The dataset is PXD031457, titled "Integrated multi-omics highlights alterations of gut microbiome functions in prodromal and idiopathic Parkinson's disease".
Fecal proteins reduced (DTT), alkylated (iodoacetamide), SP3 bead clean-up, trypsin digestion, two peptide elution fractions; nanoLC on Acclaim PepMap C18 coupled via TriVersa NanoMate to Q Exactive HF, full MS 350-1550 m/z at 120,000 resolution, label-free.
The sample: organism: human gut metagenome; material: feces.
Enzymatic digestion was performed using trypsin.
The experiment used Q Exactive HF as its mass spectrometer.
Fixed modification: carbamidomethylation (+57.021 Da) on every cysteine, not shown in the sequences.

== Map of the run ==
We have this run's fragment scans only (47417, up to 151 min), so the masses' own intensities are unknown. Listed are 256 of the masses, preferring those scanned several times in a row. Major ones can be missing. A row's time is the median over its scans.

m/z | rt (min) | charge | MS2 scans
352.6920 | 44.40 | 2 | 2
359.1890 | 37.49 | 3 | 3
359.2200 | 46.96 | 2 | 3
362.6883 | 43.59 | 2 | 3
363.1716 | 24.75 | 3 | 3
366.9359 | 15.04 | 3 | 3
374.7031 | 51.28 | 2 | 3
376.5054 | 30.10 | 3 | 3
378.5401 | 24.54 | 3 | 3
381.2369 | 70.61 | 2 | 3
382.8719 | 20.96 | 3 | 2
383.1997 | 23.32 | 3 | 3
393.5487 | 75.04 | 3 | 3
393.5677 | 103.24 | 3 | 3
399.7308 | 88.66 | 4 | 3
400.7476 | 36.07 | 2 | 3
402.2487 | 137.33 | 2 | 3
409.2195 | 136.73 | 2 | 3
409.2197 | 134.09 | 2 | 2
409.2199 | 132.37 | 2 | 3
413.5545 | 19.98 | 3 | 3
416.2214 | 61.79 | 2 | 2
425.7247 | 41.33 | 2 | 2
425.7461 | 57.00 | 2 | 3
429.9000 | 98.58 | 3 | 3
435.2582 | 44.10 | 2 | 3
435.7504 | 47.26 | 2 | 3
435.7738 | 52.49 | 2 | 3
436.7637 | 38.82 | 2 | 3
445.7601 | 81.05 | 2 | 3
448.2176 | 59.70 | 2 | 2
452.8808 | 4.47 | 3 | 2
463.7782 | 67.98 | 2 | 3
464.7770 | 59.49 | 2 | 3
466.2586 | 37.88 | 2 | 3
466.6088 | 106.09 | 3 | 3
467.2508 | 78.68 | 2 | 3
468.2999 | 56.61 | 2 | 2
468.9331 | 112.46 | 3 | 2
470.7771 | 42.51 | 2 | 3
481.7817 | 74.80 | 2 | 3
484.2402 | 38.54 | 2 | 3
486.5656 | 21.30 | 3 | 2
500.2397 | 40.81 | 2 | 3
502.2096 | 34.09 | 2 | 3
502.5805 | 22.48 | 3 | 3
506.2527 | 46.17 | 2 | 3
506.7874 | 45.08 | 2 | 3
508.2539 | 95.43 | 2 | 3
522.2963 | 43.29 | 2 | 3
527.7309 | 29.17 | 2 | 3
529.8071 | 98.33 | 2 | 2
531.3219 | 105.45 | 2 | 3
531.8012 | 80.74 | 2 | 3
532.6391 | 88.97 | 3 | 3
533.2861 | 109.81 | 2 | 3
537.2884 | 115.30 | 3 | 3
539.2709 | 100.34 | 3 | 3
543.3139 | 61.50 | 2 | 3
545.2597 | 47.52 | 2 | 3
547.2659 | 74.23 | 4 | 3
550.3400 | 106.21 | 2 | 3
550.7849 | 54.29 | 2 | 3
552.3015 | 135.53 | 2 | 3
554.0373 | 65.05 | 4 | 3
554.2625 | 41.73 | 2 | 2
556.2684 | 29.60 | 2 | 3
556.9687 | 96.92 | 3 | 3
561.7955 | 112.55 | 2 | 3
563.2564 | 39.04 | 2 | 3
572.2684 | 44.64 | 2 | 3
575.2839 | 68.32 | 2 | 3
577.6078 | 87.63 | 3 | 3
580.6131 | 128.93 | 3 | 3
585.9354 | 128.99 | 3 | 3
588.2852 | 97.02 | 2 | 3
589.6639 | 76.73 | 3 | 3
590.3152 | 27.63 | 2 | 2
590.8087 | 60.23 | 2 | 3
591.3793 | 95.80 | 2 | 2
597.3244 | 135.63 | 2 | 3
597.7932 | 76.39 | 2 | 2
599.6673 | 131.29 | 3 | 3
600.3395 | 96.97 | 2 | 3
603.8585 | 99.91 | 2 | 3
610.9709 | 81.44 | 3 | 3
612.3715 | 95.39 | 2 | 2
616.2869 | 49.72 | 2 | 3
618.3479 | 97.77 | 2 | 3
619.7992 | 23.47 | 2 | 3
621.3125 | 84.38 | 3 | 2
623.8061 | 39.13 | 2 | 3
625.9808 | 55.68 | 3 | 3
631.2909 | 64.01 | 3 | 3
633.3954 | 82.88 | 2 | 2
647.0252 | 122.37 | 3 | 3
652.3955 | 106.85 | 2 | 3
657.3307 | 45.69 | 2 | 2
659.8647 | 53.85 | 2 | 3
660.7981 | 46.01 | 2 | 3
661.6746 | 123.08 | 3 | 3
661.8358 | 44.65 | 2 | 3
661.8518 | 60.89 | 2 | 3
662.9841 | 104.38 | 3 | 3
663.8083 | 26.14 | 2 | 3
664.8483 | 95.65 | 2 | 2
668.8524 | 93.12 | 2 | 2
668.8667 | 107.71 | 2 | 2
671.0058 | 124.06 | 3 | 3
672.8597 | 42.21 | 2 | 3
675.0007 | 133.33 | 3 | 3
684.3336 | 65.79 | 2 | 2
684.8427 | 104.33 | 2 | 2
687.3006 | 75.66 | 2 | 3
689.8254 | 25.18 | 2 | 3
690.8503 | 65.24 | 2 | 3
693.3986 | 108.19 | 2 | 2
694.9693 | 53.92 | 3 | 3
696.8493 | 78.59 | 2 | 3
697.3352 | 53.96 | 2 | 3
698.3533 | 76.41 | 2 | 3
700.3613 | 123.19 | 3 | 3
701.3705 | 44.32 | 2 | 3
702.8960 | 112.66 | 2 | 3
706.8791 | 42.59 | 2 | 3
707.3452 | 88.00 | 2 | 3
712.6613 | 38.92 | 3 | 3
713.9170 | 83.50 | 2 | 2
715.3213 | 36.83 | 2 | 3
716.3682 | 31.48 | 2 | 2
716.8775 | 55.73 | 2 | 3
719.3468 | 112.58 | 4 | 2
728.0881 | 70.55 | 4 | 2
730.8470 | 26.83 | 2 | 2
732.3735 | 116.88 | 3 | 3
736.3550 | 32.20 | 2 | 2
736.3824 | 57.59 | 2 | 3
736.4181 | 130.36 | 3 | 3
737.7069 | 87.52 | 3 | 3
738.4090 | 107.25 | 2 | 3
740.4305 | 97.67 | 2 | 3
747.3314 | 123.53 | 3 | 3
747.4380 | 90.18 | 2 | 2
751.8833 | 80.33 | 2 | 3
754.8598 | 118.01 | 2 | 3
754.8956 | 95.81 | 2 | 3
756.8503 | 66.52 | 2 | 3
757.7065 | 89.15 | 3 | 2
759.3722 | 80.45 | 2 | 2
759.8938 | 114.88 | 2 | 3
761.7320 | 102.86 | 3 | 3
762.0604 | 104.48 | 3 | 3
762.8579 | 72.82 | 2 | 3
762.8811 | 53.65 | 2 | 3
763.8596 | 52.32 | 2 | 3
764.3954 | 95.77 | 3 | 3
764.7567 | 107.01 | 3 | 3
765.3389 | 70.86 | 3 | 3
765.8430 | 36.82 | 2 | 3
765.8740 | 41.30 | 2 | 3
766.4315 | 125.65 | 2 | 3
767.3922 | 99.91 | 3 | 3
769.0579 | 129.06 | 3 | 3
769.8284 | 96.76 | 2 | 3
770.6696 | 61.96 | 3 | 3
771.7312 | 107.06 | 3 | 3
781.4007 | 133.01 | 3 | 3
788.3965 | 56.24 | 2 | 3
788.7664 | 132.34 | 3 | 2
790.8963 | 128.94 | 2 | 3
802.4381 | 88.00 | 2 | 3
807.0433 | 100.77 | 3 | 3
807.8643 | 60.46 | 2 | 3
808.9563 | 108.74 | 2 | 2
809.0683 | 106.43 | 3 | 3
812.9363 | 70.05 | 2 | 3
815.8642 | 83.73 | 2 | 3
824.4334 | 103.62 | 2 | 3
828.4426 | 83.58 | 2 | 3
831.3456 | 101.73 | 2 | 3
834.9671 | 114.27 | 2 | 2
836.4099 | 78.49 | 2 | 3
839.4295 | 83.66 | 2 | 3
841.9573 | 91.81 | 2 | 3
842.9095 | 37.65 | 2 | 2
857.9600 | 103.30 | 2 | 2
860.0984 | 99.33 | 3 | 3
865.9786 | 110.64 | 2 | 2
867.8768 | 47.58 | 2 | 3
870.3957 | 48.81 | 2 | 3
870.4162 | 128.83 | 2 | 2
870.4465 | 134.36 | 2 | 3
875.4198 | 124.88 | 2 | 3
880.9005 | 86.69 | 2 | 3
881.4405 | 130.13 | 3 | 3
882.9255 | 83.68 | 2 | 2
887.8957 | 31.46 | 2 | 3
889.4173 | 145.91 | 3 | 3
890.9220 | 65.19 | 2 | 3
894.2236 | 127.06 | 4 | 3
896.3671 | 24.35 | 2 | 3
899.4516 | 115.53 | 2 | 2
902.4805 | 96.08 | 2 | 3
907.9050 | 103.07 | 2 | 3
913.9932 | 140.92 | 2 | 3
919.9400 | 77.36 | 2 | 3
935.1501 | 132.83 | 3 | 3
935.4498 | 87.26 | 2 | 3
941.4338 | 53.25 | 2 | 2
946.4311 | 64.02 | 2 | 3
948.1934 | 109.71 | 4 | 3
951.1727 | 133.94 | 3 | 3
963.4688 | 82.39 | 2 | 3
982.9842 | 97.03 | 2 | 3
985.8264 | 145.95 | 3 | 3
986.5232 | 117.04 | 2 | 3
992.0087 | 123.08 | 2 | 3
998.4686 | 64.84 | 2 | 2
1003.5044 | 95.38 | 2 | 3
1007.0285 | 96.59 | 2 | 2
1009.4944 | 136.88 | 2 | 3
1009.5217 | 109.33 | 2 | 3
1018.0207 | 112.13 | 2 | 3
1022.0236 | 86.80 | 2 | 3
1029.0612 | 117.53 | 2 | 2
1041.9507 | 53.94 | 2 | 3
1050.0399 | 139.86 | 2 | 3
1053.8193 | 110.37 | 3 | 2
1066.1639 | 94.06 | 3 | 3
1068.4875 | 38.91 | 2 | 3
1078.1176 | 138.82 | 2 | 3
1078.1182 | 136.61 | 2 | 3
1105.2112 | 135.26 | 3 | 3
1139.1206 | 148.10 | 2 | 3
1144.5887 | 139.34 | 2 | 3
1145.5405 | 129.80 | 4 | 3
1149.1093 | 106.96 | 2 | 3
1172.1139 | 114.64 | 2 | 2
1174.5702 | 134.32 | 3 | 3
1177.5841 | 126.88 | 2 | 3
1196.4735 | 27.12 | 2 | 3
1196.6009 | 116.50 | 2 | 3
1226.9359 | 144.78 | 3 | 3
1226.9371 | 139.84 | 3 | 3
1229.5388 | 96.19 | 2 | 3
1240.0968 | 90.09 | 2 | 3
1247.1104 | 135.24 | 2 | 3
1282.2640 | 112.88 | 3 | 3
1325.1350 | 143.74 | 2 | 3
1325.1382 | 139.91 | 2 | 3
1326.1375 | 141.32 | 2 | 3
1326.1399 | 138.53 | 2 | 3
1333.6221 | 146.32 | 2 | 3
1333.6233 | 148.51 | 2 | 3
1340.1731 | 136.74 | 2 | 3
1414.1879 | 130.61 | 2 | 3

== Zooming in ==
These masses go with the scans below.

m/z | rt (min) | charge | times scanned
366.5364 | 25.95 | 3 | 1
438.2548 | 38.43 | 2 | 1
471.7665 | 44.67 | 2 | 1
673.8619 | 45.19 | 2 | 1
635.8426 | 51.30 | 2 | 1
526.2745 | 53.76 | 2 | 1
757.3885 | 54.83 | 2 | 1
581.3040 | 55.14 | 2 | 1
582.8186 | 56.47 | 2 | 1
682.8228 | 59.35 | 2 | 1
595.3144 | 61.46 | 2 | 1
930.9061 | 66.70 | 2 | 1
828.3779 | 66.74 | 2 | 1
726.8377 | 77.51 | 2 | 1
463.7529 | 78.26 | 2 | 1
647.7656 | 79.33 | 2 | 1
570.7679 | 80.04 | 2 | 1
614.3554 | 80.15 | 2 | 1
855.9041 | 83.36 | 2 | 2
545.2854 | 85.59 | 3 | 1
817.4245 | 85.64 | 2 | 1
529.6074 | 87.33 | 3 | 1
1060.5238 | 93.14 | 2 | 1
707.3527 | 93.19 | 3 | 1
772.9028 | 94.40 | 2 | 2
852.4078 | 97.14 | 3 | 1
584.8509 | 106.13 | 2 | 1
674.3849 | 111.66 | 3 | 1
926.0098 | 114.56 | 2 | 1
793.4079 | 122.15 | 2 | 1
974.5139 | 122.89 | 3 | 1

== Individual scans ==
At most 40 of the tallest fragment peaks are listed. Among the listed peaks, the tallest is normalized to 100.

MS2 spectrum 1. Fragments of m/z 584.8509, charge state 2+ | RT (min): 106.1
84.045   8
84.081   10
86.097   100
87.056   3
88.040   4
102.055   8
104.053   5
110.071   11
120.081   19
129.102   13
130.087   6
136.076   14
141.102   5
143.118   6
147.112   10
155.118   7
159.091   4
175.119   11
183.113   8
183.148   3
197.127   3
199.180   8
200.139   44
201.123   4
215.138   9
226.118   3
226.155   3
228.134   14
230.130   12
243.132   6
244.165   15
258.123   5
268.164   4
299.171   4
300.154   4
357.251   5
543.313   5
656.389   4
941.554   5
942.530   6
Proposed peptide: NIATLIGELPK (prob. 0.99)
Annotation:
147.112,y1+ +K
244.165,y2+ +P
357.251,y3+ +L
543.313,y5+ +GE
656.389,y6+ +I
941.554,y9+ +ATL
228.134,b2+ +NI
299.171,b3+ +A
129.102,y1-H2O+
130.087,y1-NH3+
226.155,y2-H2O+
87.056,a1+
200.139,a2+
197.127,TL-H2O internal
215.138,TL internal
243.132,EL internal
300.154,IGE internal
84.045,imm. E-H2O
84.081,imm. K-NH3
86.097,imm. L/I
102.055,imm. E

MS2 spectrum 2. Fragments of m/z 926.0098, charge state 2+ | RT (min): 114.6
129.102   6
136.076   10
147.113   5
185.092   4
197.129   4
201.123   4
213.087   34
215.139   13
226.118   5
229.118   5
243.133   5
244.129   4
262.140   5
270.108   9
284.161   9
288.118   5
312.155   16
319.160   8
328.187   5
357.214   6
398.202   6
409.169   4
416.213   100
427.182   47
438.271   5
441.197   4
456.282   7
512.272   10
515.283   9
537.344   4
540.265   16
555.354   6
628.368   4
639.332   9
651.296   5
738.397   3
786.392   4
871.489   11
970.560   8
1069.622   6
Proposed peptide: ELPDVDIVVGSVLVPGDK (prob. 0.99)
Annotation:
147.113,y1+ +K
262.140,y2+ +D
319.160,y3+ +G
416.213,y4+ +P
515.283,y5+ +V
628.368,y6+ +L
871.489,y9+ +GSV
970.560,y10+ +V
1069.622,y11+ +V
243.133,b2+ +EL
129.102,y1-H2O+
244.129,y2-H2O+
398.202,y4-H2O+
651.296,b6-H2O+
215.139,a2+
185.092,PD-CO internal
197.129,VP internal
201.123,DI-CO internal
213.087,PD internal
229.118,DI internal
270.108,PGD internal
312.155,PDV internal
328.187,VDI internal
357.214,GSVL internal
427.182,PDVD internal
540.265,PDVDI internal
639.332,PDVDIV internal

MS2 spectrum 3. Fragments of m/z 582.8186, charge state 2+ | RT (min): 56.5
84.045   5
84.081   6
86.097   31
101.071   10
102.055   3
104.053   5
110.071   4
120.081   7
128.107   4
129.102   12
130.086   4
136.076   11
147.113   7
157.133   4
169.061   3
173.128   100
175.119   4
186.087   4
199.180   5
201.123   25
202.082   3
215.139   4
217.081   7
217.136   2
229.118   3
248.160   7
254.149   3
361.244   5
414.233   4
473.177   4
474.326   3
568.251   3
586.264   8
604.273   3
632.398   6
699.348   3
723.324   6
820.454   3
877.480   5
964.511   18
Proposed peptide: TVSGGMGTLITK (prob. 0.99)
Annotation:
147.113,y1+ +K
248.160,y2+ +T
361.244,y3+ +I
474.326,y4+ +L
632.398,y6+ +GT
820.454,y8+ +GM
877.480,y9+ +G
964.511,y10+ +S
201.123,b2+ +TV
129.102,y1-H2O+
130.086,y1-NH3+
173.128,a2+
202.082,SGG internal
215.139,TL internal
84.081,imm. K-NH3
86.097,imm. L/I
104.053,imm. M

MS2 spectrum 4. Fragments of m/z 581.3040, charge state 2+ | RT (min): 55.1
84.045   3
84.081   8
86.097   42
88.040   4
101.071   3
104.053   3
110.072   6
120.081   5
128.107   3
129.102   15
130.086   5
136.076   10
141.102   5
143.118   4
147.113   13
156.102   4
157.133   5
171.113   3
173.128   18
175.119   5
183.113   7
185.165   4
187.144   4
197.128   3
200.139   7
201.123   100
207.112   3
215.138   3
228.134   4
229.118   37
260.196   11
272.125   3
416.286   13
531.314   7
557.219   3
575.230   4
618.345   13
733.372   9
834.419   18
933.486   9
Proposed peptide: unknown

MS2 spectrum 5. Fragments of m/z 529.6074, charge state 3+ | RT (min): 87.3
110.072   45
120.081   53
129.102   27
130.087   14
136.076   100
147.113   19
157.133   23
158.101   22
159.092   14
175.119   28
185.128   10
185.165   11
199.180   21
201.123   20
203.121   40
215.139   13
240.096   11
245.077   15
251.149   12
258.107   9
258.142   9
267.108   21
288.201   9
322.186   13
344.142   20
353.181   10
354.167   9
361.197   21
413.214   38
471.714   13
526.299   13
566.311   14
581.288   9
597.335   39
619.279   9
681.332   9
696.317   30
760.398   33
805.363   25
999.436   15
Proposed peptide: QELIDDLYAIHEK (prob. 0.99)
Annotation:
147.113,y1+ +K
413.214,y3+ +HE
526.299,y4+ +I
597.335,y5+ +A
760.398,y6+ +Y
258.107,b2+ +QE
129.102,y1-H2O+
130.087,y1-NH3+
258.142,y2-H2O+
240.096,b2-H2O+
353.181,b3-H2O+
354.167,b3-NH3+
581.288,b5-H2O+
696.317,b6-H2O+
157.133,AI-CO internal
185.128,AI internal
251.149,IH internal
267.108,HE internal
322.186,AIH internal
344.142,IDD internal
110.072,imm. H
136.076,imm. Y

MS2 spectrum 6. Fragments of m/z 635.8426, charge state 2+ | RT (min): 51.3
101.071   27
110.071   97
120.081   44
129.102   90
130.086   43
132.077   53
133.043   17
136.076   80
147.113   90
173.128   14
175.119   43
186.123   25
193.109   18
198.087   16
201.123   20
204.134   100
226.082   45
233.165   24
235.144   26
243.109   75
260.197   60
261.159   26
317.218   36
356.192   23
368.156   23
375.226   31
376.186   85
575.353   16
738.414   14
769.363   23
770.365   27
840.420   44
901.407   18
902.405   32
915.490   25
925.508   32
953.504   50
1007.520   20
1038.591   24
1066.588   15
Proposed peptide: NQLAQNDLNIK (prob. 0.90)
Annotation:
147.113,y1+ +K
260.197,y2+ +I
915.490,y8+
243.109,b2+ +NQ
356.192,b3+ +L
129.102,y1-H2O+
130.086,y1-NH3+
226.082,b2-NH3+
101.071,imm. Q

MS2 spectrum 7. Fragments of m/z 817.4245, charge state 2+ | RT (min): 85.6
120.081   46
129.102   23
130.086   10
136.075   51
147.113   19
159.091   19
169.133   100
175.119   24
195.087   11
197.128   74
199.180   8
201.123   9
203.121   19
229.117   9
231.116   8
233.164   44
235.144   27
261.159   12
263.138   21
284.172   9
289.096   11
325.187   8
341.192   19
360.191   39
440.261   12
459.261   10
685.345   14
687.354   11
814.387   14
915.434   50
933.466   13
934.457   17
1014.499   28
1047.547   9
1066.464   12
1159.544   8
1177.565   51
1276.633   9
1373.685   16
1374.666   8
Proposed peptide: FIPVYVTENMVGHK (prob. 0.99)
Annotation:
147.113,y1+ +K
284.172,y2+ +H
341.192,y3+ +G
440.261,y4+ +V
685.345,y6+ +NM
814.387,y7+ +E
915.434,y8+ +T
1014.499,y9+ +V
1177.565,y10+ +Y
1276.633,y11+ +V
1373.685,y12+ +P
261.159,b2+ +FI
129.102,y1-H2O+
130.086,y1-NH3+
1159.544,y10-H2O+
233.164,a2+
169.133,PV-CO internal
195.087,GH internal
197.128,PV internal
201.123,VT internal
203.121,MV-CO internal
231.116,MV internal
235.144,VY-CO internal
263.138,VY internal
360.191,PVY internal
459.261,PVYV internal
120.081,imm. F
136.075,imm. Y

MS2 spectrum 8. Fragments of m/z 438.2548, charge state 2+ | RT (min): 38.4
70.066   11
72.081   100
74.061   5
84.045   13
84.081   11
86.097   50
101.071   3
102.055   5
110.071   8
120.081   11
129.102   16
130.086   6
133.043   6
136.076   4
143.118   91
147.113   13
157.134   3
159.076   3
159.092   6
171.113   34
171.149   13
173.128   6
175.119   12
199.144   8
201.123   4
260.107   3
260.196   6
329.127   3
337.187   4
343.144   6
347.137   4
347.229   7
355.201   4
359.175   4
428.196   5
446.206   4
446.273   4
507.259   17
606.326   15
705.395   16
Proposed peptide: AVVVCSIK (prob. 0.98)
Annotation:
147.113,y1+ +K
260.196,y2+ +I
347.229,y3+ +S
507.259,y4+ +C
606.326,y5+ +V
705.395,y6+ +V
171.113,b2+ +AV
129.102,y1-H2O+
130.086,y1-NH3+
143.118,a2+
171.149,VV-CO internal
173.128,SI-CO internal
199.144,VV internal
201.123,SI internal
260.107,VC internal
329.127,VCS-H2O internal
347.137,VCS internal
359.175,VVC internal
446.206,VVCS internal
72.081,imm. V
84.081,imm. K-NH3
86.097,imm. L/I
133.043,imm. C(cam)

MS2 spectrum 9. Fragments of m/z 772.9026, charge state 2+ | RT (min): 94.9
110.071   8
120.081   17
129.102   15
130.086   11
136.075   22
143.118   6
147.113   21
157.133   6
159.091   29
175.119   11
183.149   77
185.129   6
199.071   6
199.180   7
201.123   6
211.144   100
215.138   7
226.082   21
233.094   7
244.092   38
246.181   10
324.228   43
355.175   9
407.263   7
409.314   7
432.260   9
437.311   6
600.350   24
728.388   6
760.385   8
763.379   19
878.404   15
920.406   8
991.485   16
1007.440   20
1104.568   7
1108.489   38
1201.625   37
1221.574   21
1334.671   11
Proposed peptide: LPLLTSCCPAWVK (prob. 0.99)
Annotation:
147.113,y1+ +K
246.181,y2+ +V
432.260,y3+ +W
600.350,y5+ +PA
760.385,y6+ +C
920.406,y7+ +C
1007.440,y8+ +S
1108.489,y9+ +T
1221.574,y10+ +L
211.144,b2+ +LP
324.228,b3+ +L
437.311,b4+ +L
129.102,y1-H2O+
130.086,y1-NH3+
183.149,a2+
409.314,a4+
215.138,LT internal
355.175,PAW internal
159.091,imm. W

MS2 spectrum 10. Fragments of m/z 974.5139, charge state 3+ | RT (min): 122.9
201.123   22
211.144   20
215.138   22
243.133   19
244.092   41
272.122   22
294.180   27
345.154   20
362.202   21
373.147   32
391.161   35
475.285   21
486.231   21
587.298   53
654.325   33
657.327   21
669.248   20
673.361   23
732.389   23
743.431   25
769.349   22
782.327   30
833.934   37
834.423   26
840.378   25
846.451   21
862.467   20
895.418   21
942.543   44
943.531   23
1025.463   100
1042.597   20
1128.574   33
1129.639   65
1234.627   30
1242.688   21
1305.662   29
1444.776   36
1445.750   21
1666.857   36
Proposed peptide: IAFQNVTAEQAASAVIAYEPIWAIGTGK at M+2 (prob. 0.60)
Annotation:
362.202,y4+
475.285,y5+ +I
732.389,y7+ +WA
942.543,y9+ +PI
1234.627,y11+ +YE
1305.662,y12+ +A
673.361,b6+

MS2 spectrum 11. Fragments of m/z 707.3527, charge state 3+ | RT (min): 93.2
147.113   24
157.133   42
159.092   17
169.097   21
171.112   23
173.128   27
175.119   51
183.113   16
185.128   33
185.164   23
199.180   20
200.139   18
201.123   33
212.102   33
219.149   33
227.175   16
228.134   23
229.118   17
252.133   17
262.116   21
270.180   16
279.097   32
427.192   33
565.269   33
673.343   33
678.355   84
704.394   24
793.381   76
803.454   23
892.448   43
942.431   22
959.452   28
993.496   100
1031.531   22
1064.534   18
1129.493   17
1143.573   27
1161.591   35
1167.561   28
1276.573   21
Proposed peptide: IGTFNPNTNPATVDLNFER (prob. 0.99)
Annotation:
175.119,y1+ +R
565.269,y4+ +NFE
678.355,y5+ +L
793.381,y6+ +D
892.448,y7+ +V
993.496,y8+ +T
1064.534,y9+ +A
1161.591,y10+ +P
171.112,b2+ +IG
959.452,b9+
1143.573,y10-H2O+
942.431,b9-NH3+
169.097,PA internal
173.128,TV-CO internal
183.113,TV-H2O internal
200.139,LN-CO internal
201.123,TV internal
212.102,NP internal
228.134,LN internal
229.118,DL internal
262.116,FN internal
427.192,NPNT internal

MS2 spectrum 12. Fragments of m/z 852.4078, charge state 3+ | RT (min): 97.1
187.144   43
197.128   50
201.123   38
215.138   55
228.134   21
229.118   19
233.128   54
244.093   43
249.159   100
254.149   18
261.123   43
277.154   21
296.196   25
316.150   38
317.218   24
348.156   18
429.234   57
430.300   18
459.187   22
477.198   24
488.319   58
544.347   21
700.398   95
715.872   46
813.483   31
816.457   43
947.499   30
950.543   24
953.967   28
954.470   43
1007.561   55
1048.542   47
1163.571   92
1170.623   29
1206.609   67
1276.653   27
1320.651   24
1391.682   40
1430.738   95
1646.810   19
Proposed peptide: YLDGAEPYSEPYYGHLPDSIIR (prob. 0.90)
Annotation:
488.319,y4+
700.398,y6+ +PD
813.483,y7+ +L
950.543,y8+ +H
1007.561,y9+ +G
1170.623,y10+ +Y
1430.738,y12+ +PY
715.872,y12++
1646.810,y14+ +SE
953.967,y16++ +PY
277.154,b2+ +YL
249.159,a2+
244.093,DGA internal
316.150,DSI internal
348.156,PYS internal
429.234,DSII internal
477.198,EPYS internal
954.470,y16++ 13C

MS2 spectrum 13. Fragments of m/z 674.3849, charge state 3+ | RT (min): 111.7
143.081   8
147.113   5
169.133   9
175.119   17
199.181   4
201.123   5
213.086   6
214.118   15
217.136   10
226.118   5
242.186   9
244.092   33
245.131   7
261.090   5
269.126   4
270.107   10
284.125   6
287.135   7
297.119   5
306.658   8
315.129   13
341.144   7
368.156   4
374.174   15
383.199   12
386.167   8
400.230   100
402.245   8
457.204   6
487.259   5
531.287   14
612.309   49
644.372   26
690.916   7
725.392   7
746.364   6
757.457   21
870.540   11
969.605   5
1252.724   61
Proposed peptide: AGDAAAALKPGEVLLLENLR (prob. 0.99)
Annotation:
175.119,y1+ +R
402.245,y3+ +NL
531.287,y4+ +E
644.372,y5+ +L
757.457,y6+ +L
870.540,y7+ +L
969.605,y8+ +V
1252.724,y11+ +PGE
690.916,y12++ +K
244.092,b3+ +AGD
315.129,b4+ +A
386.167,b5+ +A
457.204,b6+ +A
297.119,b4-H2O+
368.156,b5-H2O+
287.135,a4+
143.081,AA internal
214.118,AAA internal
242.186,LK internal
284.125,PGE internal
Likely co-fragmented peptide: IMELMDTVDSYIPDPQR (3+), giving b2+ 245.131, b3+ 374.174, y3+ 400.230, b4+ 487.259, y5+ 612.309, y6+ 725.392

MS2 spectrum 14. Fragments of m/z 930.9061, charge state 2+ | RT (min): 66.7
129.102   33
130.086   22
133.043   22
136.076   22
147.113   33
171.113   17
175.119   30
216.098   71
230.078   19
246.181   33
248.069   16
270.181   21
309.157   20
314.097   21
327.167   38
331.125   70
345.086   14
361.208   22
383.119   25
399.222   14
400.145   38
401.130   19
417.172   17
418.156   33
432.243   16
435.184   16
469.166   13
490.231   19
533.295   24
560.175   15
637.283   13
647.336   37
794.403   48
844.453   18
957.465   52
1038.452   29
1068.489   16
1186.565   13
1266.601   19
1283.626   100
Proposed peptide: TNDSCPTQYFNTADVK (prob. 0.99)
Annotation:
147.113,y1+ +K
246.181,y2+ +V
361.208,y3+ +D
432.243,y4+ +A
533.295,y5+ +T
647.336,y6+ +N
794.403,y7+ +F
957.465,y8+ +Y
1186.565,y10+ +TQ
1283.626,y11+ +P
216.098,b2+ +TN
331.125,b3+ +D
418.156,b4+ +S
129.102,y1-H2O+
130.086,y1-NH3+
1266.601,y11-NH3+
314.097,b3-NH3+
400.145,b4-H2O+
401.130,b4-NH3+
560.175,b5-H2O+
230.078,ND internal
248.069,SC internal
309.157,PTQ-H2O internal
327.167,PTQ internal
490.231,PTQY internal
133.043,imm. C(cam)
136.076,imm. Y

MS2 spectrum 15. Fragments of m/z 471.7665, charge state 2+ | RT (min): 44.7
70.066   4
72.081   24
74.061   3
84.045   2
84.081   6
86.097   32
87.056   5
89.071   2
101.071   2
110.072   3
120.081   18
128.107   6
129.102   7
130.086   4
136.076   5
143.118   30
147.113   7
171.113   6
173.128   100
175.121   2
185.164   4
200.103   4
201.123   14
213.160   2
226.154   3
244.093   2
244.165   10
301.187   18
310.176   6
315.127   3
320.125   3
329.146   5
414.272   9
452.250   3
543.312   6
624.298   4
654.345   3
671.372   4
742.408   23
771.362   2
Proposed peptide: SIAQELGPK (prob. 0.99)
Annotation:
147.113,y1+ +K
244.165,y2+ +P
301.187,y3+ +G
414.272,y4+ +L
543.312,y5+ +E
671.372,y6+ +Q
742.408,y7+ +A
201.123,b2+ +SI
129.102,y1-H2O+
130.086,y1-NH3+
226.154,y2-H2O+
654.345,y6-NH3+
173.128,a2+
143.118,LG-CO internal
171.113,LG internal
200.103,AQ internal
329.146,AQE internal
70.066,imm. P
84.045,imm. E-H2O
84.081,imm. K-NH3
86.097,imm. L/I
101.071,imm. Q

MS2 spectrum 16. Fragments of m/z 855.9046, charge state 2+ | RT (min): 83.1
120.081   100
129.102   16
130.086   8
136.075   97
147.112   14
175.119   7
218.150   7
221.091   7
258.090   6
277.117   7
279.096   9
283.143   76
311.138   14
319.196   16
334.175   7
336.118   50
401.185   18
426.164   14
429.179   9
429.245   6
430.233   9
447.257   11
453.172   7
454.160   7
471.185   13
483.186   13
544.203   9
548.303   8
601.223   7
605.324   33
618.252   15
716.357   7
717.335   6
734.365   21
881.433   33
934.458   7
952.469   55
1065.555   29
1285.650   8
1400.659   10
Proposed peptide: FYDGYIAFEGTQTAK (prob. 0.99)
Annotation:
147.112,y1+ +K
218.150,y2+ +A
319.196,y3+ +T
447.257,y4+ +Q
548.303,y5+ +T
605.324,y6+ +G
734.365,y7+ +E
881.433,y8+ +F
952.469,y9+ +A
1065.555,y10+ +I
1285.650,y12+ +GY
1400.659,y13+ +D
311.138,b2+ +FY
426.164,b3+ +D
483.186,b4+ +G
129.102,y1-H2O+
130.086,y1-NH3+
429.245,y4-H2O+
430.233,y4-NH3+
716.357,y7-H2O+
717.335,y7-NH3+
934.458,y9-H2O+
283.143,a2+
221.091,GY internal
277.117,FE internal
279.096,YD internal
334.175,GYI internal
336.118,YDG internal
120.081,imm. F
136.075,imm. Y

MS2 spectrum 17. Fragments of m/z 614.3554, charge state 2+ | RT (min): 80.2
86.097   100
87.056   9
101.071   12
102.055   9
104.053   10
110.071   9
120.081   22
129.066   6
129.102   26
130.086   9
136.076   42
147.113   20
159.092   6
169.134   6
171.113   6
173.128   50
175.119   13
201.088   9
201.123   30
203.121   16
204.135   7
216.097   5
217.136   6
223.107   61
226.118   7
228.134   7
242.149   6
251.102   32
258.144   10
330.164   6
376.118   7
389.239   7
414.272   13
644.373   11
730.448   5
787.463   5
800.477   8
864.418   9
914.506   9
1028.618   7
Proposed peptide: SLLNGVLVQER (prob. 0.99)
Annotation:
175.119,y1+ +R
644.373,y5+
800.477,y7+ +GV
914.506,y8+ +N
201.123,b2+ +SL
173.128,a2+
86.097,imm. L/I
87.056,imm. N
101.071,imm. Q
102.055,imm. E

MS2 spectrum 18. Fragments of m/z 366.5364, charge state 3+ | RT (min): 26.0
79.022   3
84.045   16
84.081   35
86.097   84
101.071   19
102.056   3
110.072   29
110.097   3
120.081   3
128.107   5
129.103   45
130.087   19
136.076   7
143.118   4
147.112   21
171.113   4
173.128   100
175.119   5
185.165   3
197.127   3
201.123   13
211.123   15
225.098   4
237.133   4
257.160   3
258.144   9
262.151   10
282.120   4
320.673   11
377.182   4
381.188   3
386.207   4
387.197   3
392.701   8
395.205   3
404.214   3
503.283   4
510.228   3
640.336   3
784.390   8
Proposed peptide: TVLGSHVEQK (prob. 0.99)
Annotation:
147.112,y1+ +K
404.214,y3+ +EQ
503.283,y4+ +V
640.336,y5+ +H
320.673,y5++
784.390,y7+ +GS
392.701,y7++
201.123,b2+ +TV
129.103,y1-H2O+
130.087,y1-NH3+
257.160,y2-H2O+
258.144,y2-NH3+
386.207,y3-H2O+
173.128,a2+
143.118,LG-CO internal
171.113,LG internal
225.098,SH internal
237.133,HV internal
282.120,GSH internal
381.188,GSHV internal
395.205,LGSH internal
84.045,imm. E-H2O
84.081,imm. K-NH3
86.097,imm. L/I
101.071,imm. Q
102.056,imm. E
110.072,imm. H

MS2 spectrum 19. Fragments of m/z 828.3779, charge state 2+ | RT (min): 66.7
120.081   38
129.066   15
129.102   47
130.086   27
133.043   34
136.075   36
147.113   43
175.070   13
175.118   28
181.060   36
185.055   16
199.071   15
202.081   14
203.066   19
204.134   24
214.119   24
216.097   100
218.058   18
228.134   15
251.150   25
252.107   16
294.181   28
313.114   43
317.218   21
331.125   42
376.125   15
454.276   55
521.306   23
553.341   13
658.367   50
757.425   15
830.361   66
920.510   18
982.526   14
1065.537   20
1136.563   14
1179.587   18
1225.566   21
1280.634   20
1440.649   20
Proposed peptide: DSQVCGYEYVHLGK at M+1 (prob. 0.99)
Annotation:
147.113,y1+ +K
204.134,y2+ +G
317.218,y3+ +L
454.276,y4+ +H
553.341,y5+ +V
1065.537,y9+
1225.566,y10+ +C
203.066,b2+ +DS
331.125,b3+ +Q
129.102,y1-H2O+
130.086,y1-NH3+
185.055,b2-H2O+
313.114,b3-H2O+
175.070,a2+
133.043,imm. C(cam)
136.075,imm. Y

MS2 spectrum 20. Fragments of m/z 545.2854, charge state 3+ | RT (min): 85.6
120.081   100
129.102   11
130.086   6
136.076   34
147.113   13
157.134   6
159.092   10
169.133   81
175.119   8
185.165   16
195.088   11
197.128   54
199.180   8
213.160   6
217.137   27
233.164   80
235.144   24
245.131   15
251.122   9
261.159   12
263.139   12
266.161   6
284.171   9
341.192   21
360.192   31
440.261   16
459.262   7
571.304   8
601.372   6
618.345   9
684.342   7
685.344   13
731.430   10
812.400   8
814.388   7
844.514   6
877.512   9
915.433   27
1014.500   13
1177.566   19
Same neutral mass as scan 7, in a different charge state and at about the same time. The peaks in common include that scan's y2+, y3+, y4+, y6+, y7+, y8+, y9+ and y10+.
Proposed peptide: FIPVYVTENMVGHK (prob. 0.99)
Annotation:
147.113,y1+ +K
284.171,y2+ +H
341.192,y3+ +G
440.261,y4+ +V
571.304,y5+ +M
685.344,y6+ +N
814.388,y7+ +E
915.433,y8+ +T
1014.500,y9+ +V
1177.566,y10+ +Y
261.159,b2+ +FI
129.102,y1-H2O+
130.086,y1-NH3+
266.161,y2-H2O+
233.164,a2+
169.133,PV-CO internal
195.088,GH internal
197.128,PV internal
235.144,VY-CO internal
263.139,VY internal
360.192,PVY internal
459.262,PVYV internal
120.081,imm. F
136.076,imm. Y

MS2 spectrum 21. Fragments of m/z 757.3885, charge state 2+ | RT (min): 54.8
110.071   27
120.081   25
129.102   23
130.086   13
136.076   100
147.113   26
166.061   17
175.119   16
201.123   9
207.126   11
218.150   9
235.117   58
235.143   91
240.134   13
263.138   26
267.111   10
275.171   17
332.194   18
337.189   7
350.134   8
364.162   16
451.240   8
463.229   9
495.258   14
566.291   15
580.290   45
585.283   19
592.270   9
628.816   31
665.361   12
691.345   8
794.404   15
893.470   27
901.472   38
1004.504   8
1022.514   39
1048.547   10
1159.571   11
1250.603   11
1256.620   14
Proposed peptide: GTVPHEVEVAYGGAK (prob. 0.99)
Annotation:
147.113,y1+ +K
218.150,y2+ +A
275.171,y3+ +G
332.194,y4+ +G
495.258,y5+ +Y
566.291,y6+ +A
665.361,y7+ +V
794.404,y8+ +E
893.470,y9+ +V
1022.514,y10+ +E
1159.571,y11+ +H
580.290,y11++
1256.620,y12+ +P
628.816,y12++
129.102,y1-H2O+
130.086,y1-NH3+
201.123,y2-NH3+
1004.504,y10-H2O+
240.134,b3-H2O+
337.189,b4-H2O+
235.117,PH internal
267.111,HE internal
364.162,PHE internal
463.229,VPHE internal
592.270,PHEVE internal
691.345,PHEVEV internal
110.071,imm. H
136.076,imm. Y

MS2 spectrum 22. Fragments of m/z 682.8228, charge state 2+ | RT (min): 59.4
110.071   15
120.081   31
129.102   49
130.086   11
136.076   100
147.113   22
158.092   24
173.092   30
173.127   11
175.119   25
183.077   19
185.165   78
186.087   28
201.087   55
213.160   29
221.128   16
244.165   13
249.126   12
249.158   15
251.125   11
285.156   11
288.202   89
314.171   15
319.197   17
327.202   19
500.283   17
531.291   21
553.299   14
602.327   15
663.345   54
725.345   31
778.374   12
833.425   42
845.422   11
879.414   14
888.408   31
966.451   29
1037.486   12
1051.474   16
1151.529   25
Proposed peptide: EALYYGDYATAK (prob. 0.99)
Annotation:
147.113,y1+ +K
319.197,y3+ +TA
553.299,y5+ +YA
725.345,y7+ +GD
888.408,y8+ +Y
1051.474,y9+ +Y
201.087,b2+ +EA
314.171,b3+ +L
129.102,y1-H2O+
130.086,y1-NH3+
183.077,b2-H2O+
173.092,a2+
136.076,imm. Y
Likely co-fragmented peptide: LVNASTDYPDLR (2+), giving y1+ 175.119, b2+ 213.160, y2+ 288.202, b3+ 327.202, y4+ 500.283, y5+ 663.345, y6+ 778.374, y7+ 879.414, y8+ 966.451, y9+ 1037.486, y10+ 1151.529

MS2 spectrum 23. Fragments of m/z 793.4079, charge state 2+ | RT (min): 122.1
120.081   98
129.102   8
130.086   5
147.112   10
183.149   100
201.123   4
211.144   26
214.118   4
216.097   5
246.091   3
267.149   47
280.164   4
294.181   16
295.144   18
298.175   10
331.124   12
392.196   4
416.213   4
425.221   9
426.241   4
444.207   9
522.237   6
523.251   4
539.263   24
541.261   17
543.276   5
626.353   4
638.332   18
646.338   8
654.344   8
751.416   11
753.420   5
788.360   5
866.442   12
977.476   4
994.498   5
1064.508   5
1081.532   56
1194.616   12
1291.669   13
Proposed peptide: FFPISQDIVNMFK (prob. 0.99)
Annotation:
147.112,y1+ +K
294.181,y2+ +F
425.221,y3+ +M
539.263,y4+ +N
638.332,y5+ +V
751.416,y6+ +I
866.442,y7+ +D
994.498,y8+ +Q
1081.532,y9+ +S
1194.616,y10+ +I
1291.669,y11+ +P
646.338,y11++
295.144,b2+ +FF
392.196,b3+ +P
129.102,y1-H2O+
130.086,y1-NH3+
522.237,y4-NH3+
977.476,y8-NH3+
1064.508,y9-NH3+
267.149,a2+
183.149,PI-CO internal
201.123,IS internal
211.144,PI internal
214.118,VN internal
216.097,SQ internal
246.091,NM internal
280.164,PIS-H2O internal
298.175,PIS internal
331.124,SQD internal
444.207,ISQD internal
541.261,PISQD internal
654.344,PISQDI internal
120.081,imm. F

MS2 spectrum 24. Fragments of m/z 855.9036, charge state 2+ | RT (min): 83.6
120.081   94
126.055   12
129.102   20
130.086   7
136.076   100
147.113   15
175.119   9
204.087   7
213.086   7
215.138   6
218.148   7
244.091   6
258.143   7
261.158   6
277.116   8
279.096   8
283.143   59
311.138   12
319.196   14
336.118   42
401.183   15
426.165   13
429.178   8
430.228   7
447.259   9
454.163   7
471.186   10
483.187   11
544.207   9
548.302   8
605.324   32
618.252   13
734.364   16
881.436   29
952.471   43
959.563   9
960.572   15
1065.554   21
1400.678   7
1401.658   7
Same precursor as scan 16. The peaks in common include scan 16's y4+, y5+, y6+, y7+, y8+, y9+, y10+ and y13+.
Proposed peptide: FYDGYIAFEGTQTAK (prob. 0.99)
Annotation:
147.113,y1+ +K
218.148,y2+ +A
319.196,y3+ +T
447.259,y4+ +Q
548.302,y5+ +T
605.324,y6+ +G
734.364,y7+ +E
881.436,y8+ +F
952.471,y9+ +A
1065.554,y10+ +I
1400.678,y13+ +DGY
311.138,b2+ +FY
426.165,b3+ +D
483.187,b4+ +G
129.102,y1-H2O+
130.086,y1-NH3+
430.228,y4-NH3+
283.143,a2+
277.116,FE internal
279.096,YD internal
336.118,YDG internal
120.081,imm. F
136.076,imm. Y

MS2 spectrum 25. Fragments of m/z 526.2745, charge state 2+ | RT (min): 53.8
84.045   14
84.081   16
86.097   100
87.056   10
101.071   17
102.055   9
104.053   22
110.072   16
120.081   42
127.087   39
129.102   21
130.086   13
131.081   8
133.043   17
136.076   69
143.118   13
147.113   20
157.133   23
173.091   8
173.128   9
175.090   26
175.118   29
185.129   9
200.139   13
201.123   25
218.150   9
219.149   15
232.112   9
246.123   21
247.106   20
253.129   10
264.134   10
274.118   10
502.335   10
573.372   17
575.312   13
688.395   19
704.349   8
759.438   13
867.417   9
Proposed peptide: ALYEAIESR (prob. 0.75)
Annotation:
175.118,y1+ +R
575.312,y5+
704.349,y6+ +E
867.417,y7+ +Y
185.129,b2+ +AL
157.133,a2+
84.045,imm. E-H2O
86.097,imm. L/I
102.055,imm. E
136.076,imm. Y

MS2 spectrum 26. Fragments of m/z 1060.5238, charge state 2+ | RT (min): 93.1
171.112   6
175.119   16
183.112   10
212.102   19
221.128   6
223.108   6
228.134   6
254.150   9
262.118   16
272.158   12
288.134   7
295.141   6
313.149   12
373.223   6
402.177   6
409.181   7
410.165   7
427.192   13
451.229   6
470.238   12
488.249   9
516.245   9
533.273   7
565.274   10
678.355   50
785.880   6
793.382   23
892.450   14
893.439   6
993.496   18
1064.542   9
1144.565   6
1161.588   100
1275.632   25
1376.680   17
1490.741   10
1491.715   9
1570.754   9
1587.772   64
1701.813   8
Same neutral mass as scan 11, at another charge and at about the same time. Shared peaks include scan 11's y1+, y4+, y5+, y6+, y7+, y8+, y9+ and y10+.
Proposed peptide: IGTFNPNTNPATVDLNFER (prob. 0.99)
Annotation:
175.119,y1+ +R
451.229,y3+ +FE
565.274,y4+ +N
678.355,y5+ +L
793.382,y6+ +D
892.450,y7+ +V
993.496,y8+ +T
1064.542,y9+ +A
1161.588,y10+ +P
1275.632,y11+ +N
1376.680,y12+ +T
1587.772,y14+ +PN
1701.813,y15+ +N
171.112,b2+ +IG
272.158,b3+ +T
533.273,b5+ +FN
1144.565,y10-NH3+
1570.754,y14-NH3+
785.880,y14-NH3++
254.150,b3-H2O+
516.245,b5-NH3+
212.102,NP internal
228.134,LN internal
262.118,FN internal
295.141,PNT-H2O internal
313.149,PNT internal
427.192,NPNT internal

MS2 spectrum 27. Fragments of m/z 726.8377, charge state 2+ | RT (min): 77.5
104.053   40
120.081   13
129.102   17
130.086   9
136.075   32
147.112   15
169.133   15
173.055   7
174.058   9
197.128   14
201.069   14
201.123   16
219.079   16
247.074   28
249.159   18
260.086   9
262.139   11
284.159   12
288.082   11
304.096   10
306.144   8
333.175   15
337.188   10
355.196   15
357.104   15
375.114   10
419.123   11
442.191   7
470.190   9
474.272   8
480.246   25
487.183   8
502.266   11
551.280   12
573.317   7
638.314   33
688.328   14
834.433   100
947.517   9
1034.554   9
Proposed peptide: MDGDSLPVSAFADK (prob. 0.99)
Annotation:
147.112,y1+ +K
262.139,y2+ +D
333.175,y3+ +A
480.246,y4+ +F
551.280,y5+ +A
638.314,y6+ +S
834.433,y8+ +PV
947.517,y9+ +L
1034.554,y10+ +S
247.074,b2+ +MD
304.096,b3+ +G
419.123,b4+ +D
129.102,y1-H2O+
130.086,y1-NH3+
219.079,a2+
169.133,PV-CO internal
173.055,DG internal
197.128,PV internal
201.123,SL internal
260.086,GDS internal
284.159,PVS internal
288.082,DGD internal
306.144,SAF internal
355.196,PVSA internal
375.114,DGDS internal
502.266,PVSAF internal
104.053,imm. M
120.081,imm. F

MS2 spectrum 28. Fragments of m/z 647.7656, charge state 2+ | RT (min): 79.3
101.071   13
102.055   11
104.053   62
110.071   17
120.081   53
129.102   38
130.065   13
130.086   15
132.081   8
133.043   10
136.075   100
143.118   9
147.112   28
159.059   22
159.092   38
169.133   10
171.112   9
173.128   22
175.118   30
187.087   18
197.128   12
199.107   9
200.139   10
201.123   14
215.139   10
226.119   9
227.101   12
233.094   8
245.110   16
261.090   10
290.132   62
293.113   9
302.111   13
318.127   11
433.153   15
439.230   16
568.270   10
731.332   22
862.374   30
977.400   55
Proposed peptide: MWDMYEYTR (prob. 0.99)
Annotation:
175.118,y1+ +R
439.230,y3+ +YT
568.270,y4+ +E
731.332,y5+ +Y
862.374,y6+ +M
977.400,y7+ +D
318.127,b2+ +MW
433.153,b3+ +D
290.132,a2+
293.113,YE internal
302.111,WD internal
102.055,imm. E
104.053,imm. M
136.075,imm. Y
159.092,imm. W

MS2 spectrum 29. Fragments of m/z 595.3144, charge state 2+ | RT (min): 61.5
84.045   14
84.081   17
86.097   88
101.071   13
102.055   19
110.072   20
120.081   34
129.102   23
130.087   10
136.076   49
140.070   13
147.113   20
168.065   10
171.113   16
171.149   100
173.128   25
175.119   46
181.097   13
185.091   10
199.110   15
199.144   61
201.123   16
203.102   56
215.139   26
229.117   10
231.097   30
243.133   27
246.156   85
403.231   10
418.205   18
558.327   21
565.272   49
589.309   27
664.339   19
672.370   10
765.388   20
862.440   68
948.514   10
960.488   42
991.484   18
Proposed peptide: VVEPTVFGDAR (prob. 0.99)
Annotation:
175.119,y1+ +R
246.156,y2+ +A
418.205,y4+ +GD
565.272,y5+ +F
664.339,y6+ +V
765.388,y7+ +T
862.440,y8+ +P
991.484,y9+ +E
199.144,b2+ +VV
171.149,a2+
173.128,TV-CO internal
201.123,TV internal
229.117,VE internal
84.045,imm. E-H2O
102.055,imm. E
120.081,imm. F

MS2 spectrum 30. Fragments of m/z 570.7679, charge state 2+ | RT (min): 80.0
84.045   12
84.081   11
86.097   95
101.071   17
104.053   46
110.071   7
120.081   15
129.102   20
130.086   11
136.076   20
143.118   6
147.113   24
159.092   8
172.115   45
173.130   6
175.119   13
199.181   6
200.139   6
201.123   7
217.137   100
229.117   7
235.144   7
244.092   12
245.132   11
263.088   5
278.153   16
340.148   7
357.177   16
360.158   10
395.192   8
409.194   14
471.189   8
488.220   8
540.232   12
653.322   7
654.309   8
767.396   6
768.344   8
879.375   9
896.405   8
Proposed peptide: MIQDIMMMK (prob. 0.99)
Annotation:
147.113,y1+ +K
278.153,y2+ +M
409.194,y3+ +M
540.232,y4+ +M
653.322,y5+ +I
768.344,y6+ +D
896.405,y7+ +Q
245.132,b2+ +MI
488.220,b4+ +QD
129.102,y1-H2O+
130.086,y1-NH3+
879.375,y7-NH3+
471.189,b4-NH3+
217.137,a2+
201.123,DI-CO internal
229.117,DI internal
244.092,QD internal
263.088,MM internal
357.177,IQD internal
360.158,DIM internal
84.045,imm. Q-NH3
84.081,imm. K-NH3
86.097,imm. L/I
101.071,imm. Q
104.053,imm. M

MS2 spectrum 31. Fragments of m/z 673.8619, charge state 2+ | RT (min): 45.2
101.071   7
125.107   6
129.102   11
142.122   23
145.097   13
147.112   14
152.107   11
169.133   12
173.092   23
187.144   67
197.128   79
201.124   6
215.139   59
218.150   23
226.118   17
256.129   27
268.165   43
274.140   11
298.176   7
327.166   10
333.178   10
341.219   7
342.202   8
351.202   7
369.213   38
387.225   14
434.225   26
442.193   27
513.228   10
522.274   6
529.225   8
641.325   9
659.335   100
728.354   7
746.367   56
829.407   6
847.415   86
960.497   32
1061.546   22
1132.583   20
Proposed peptide: LTATLTSPQTDAK (prob. 0.99)
Annotation:
147.112,y1+ +K
218.150,y2+ +A
333.178,y3+ +D
434.225,y4+ +T
659.335,y6+ +PQ
746.367,y7+ +S
847.415,y8+ +T
960.497,y9+ +L
1061.546,y10+ +T
1132.583,y11+ +A
215.139,b2+ +LT
387.225,b4+ +AT
129.102,y1-H2O+
201.124,y2-NH3+
641.325,y6-H2O+
728.354,y7-H2O+
829.407,y8-H2O+
522.274,y10-H2O++
197.128,b2-H2O+
268.165,b3-H2O+
369.213,b4-H2O+
187.144,a2+
145.097,TA-CO internal
173.092,TA internal
226.118,PQ internal
256.129,TAT-H2O internal
274.140,TAT internal
327.166,PQT internal
442.193,PQTD internal
513.228,PQTDA internal
101.071,imm. Q

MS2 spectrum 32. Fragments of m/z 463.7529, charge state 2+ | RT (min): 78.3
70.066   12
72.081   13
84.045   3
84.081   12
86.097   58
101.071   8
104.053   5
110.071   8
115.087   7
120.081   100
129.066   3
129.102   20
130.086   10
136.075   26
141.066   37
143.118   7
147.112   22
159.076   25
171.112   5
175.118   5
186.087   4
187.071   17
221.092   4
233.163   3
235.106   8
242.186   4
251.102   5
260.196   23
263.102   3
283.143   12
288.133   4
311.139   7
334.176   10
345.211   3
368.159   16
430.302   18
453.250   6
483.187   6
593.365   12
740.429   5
Proposed peptide: ADFYGILK (prob. 0.99)
Annotation:
147.112,y1+ +K
260.196,y2+ +L
430.302,y4+ +GI
593.365,y5+ +Y
740.429,y6+ +F
187.071,b2+ +AD
129.102,y1-H2O+
130.086,y1-NH3+
242.186,y2-H2O+
159.076,a2+
143.118,GI-CO internal
171.112,GI internal
221.092,YG internal
235.106,DF-CO internal
263.102,DF internal
283.143,FY-CO internal
311.139,FY internal
334.176,YGI internal
368.159,FYG internal
483.187,DFYG internal
84.081,imm. K-NH3
86.097,imm. L/I
120.081,imm. F
136.075,imm. Y

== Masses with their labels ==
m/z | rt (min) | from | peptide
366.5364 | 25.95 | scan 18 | TVLGSHVEQK
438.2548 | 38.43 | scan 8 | AVVVCSIK
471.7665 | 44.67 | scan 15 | SIAQELGPK
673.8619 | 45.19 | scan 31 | LTATLTSPQTDAK
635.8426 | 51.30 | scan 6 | NQLAQNDLNIK
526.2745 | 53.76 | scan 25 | ALYEAIESR (uncertain)
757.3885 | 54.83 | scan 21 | GTVPHEVEVAYGGAK
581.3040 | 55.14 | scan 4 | unassigned
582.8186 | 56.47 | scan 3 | TVSGGMGTLITK
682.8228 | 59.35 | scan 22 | EALYYGDYATAK
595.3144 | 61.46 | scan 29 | VVEPTVFGDAR
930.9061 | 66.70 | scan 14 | TNDSCPTQYFNTADVK
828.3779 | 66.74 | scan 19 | DSQVCGYEYVHLGK at M+1
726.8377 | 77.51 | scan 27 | MDGDSLPVSAFADK
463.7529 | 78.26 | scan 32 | ADFYGILK
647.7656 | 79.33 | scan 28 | MWDMYEYTR
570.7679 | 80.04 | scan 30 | MIQDIMMMK
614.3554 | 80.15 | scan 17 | SLLNGVLVQER
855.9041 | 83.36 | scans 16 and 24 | FYDGYIAFEGTQTAK
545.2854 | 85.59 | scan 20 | FIPVYVTENMVGHK
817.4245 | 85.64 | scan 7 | FIPVYVTENMVGHK
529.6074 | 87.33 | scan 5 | QELIDDLYAIHEK
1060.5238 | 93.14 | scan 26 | IGTFNPNTNPATVDLNFER
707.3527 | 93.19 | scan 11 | IGTFNPNTNPATVDLNFER
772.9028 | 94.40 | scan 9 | LPLLTSCCPAWVK
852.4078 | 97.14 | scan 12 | YLDGAEPYSEPYYGHLPDSIIR
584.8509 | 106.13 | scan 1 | NIATLIGELPK
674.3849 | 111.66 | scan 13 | AGDAAAALKPGEVLLLENLR
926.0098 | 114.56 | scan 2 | ELPDVDIVVGSVLVPGDK
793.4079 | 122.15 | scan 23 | FFPISQDIVNMFK
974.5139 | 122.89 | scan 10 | IAFQNVTAEQAASAVIAYEPIWAIGTGK at M+2 (uncertain)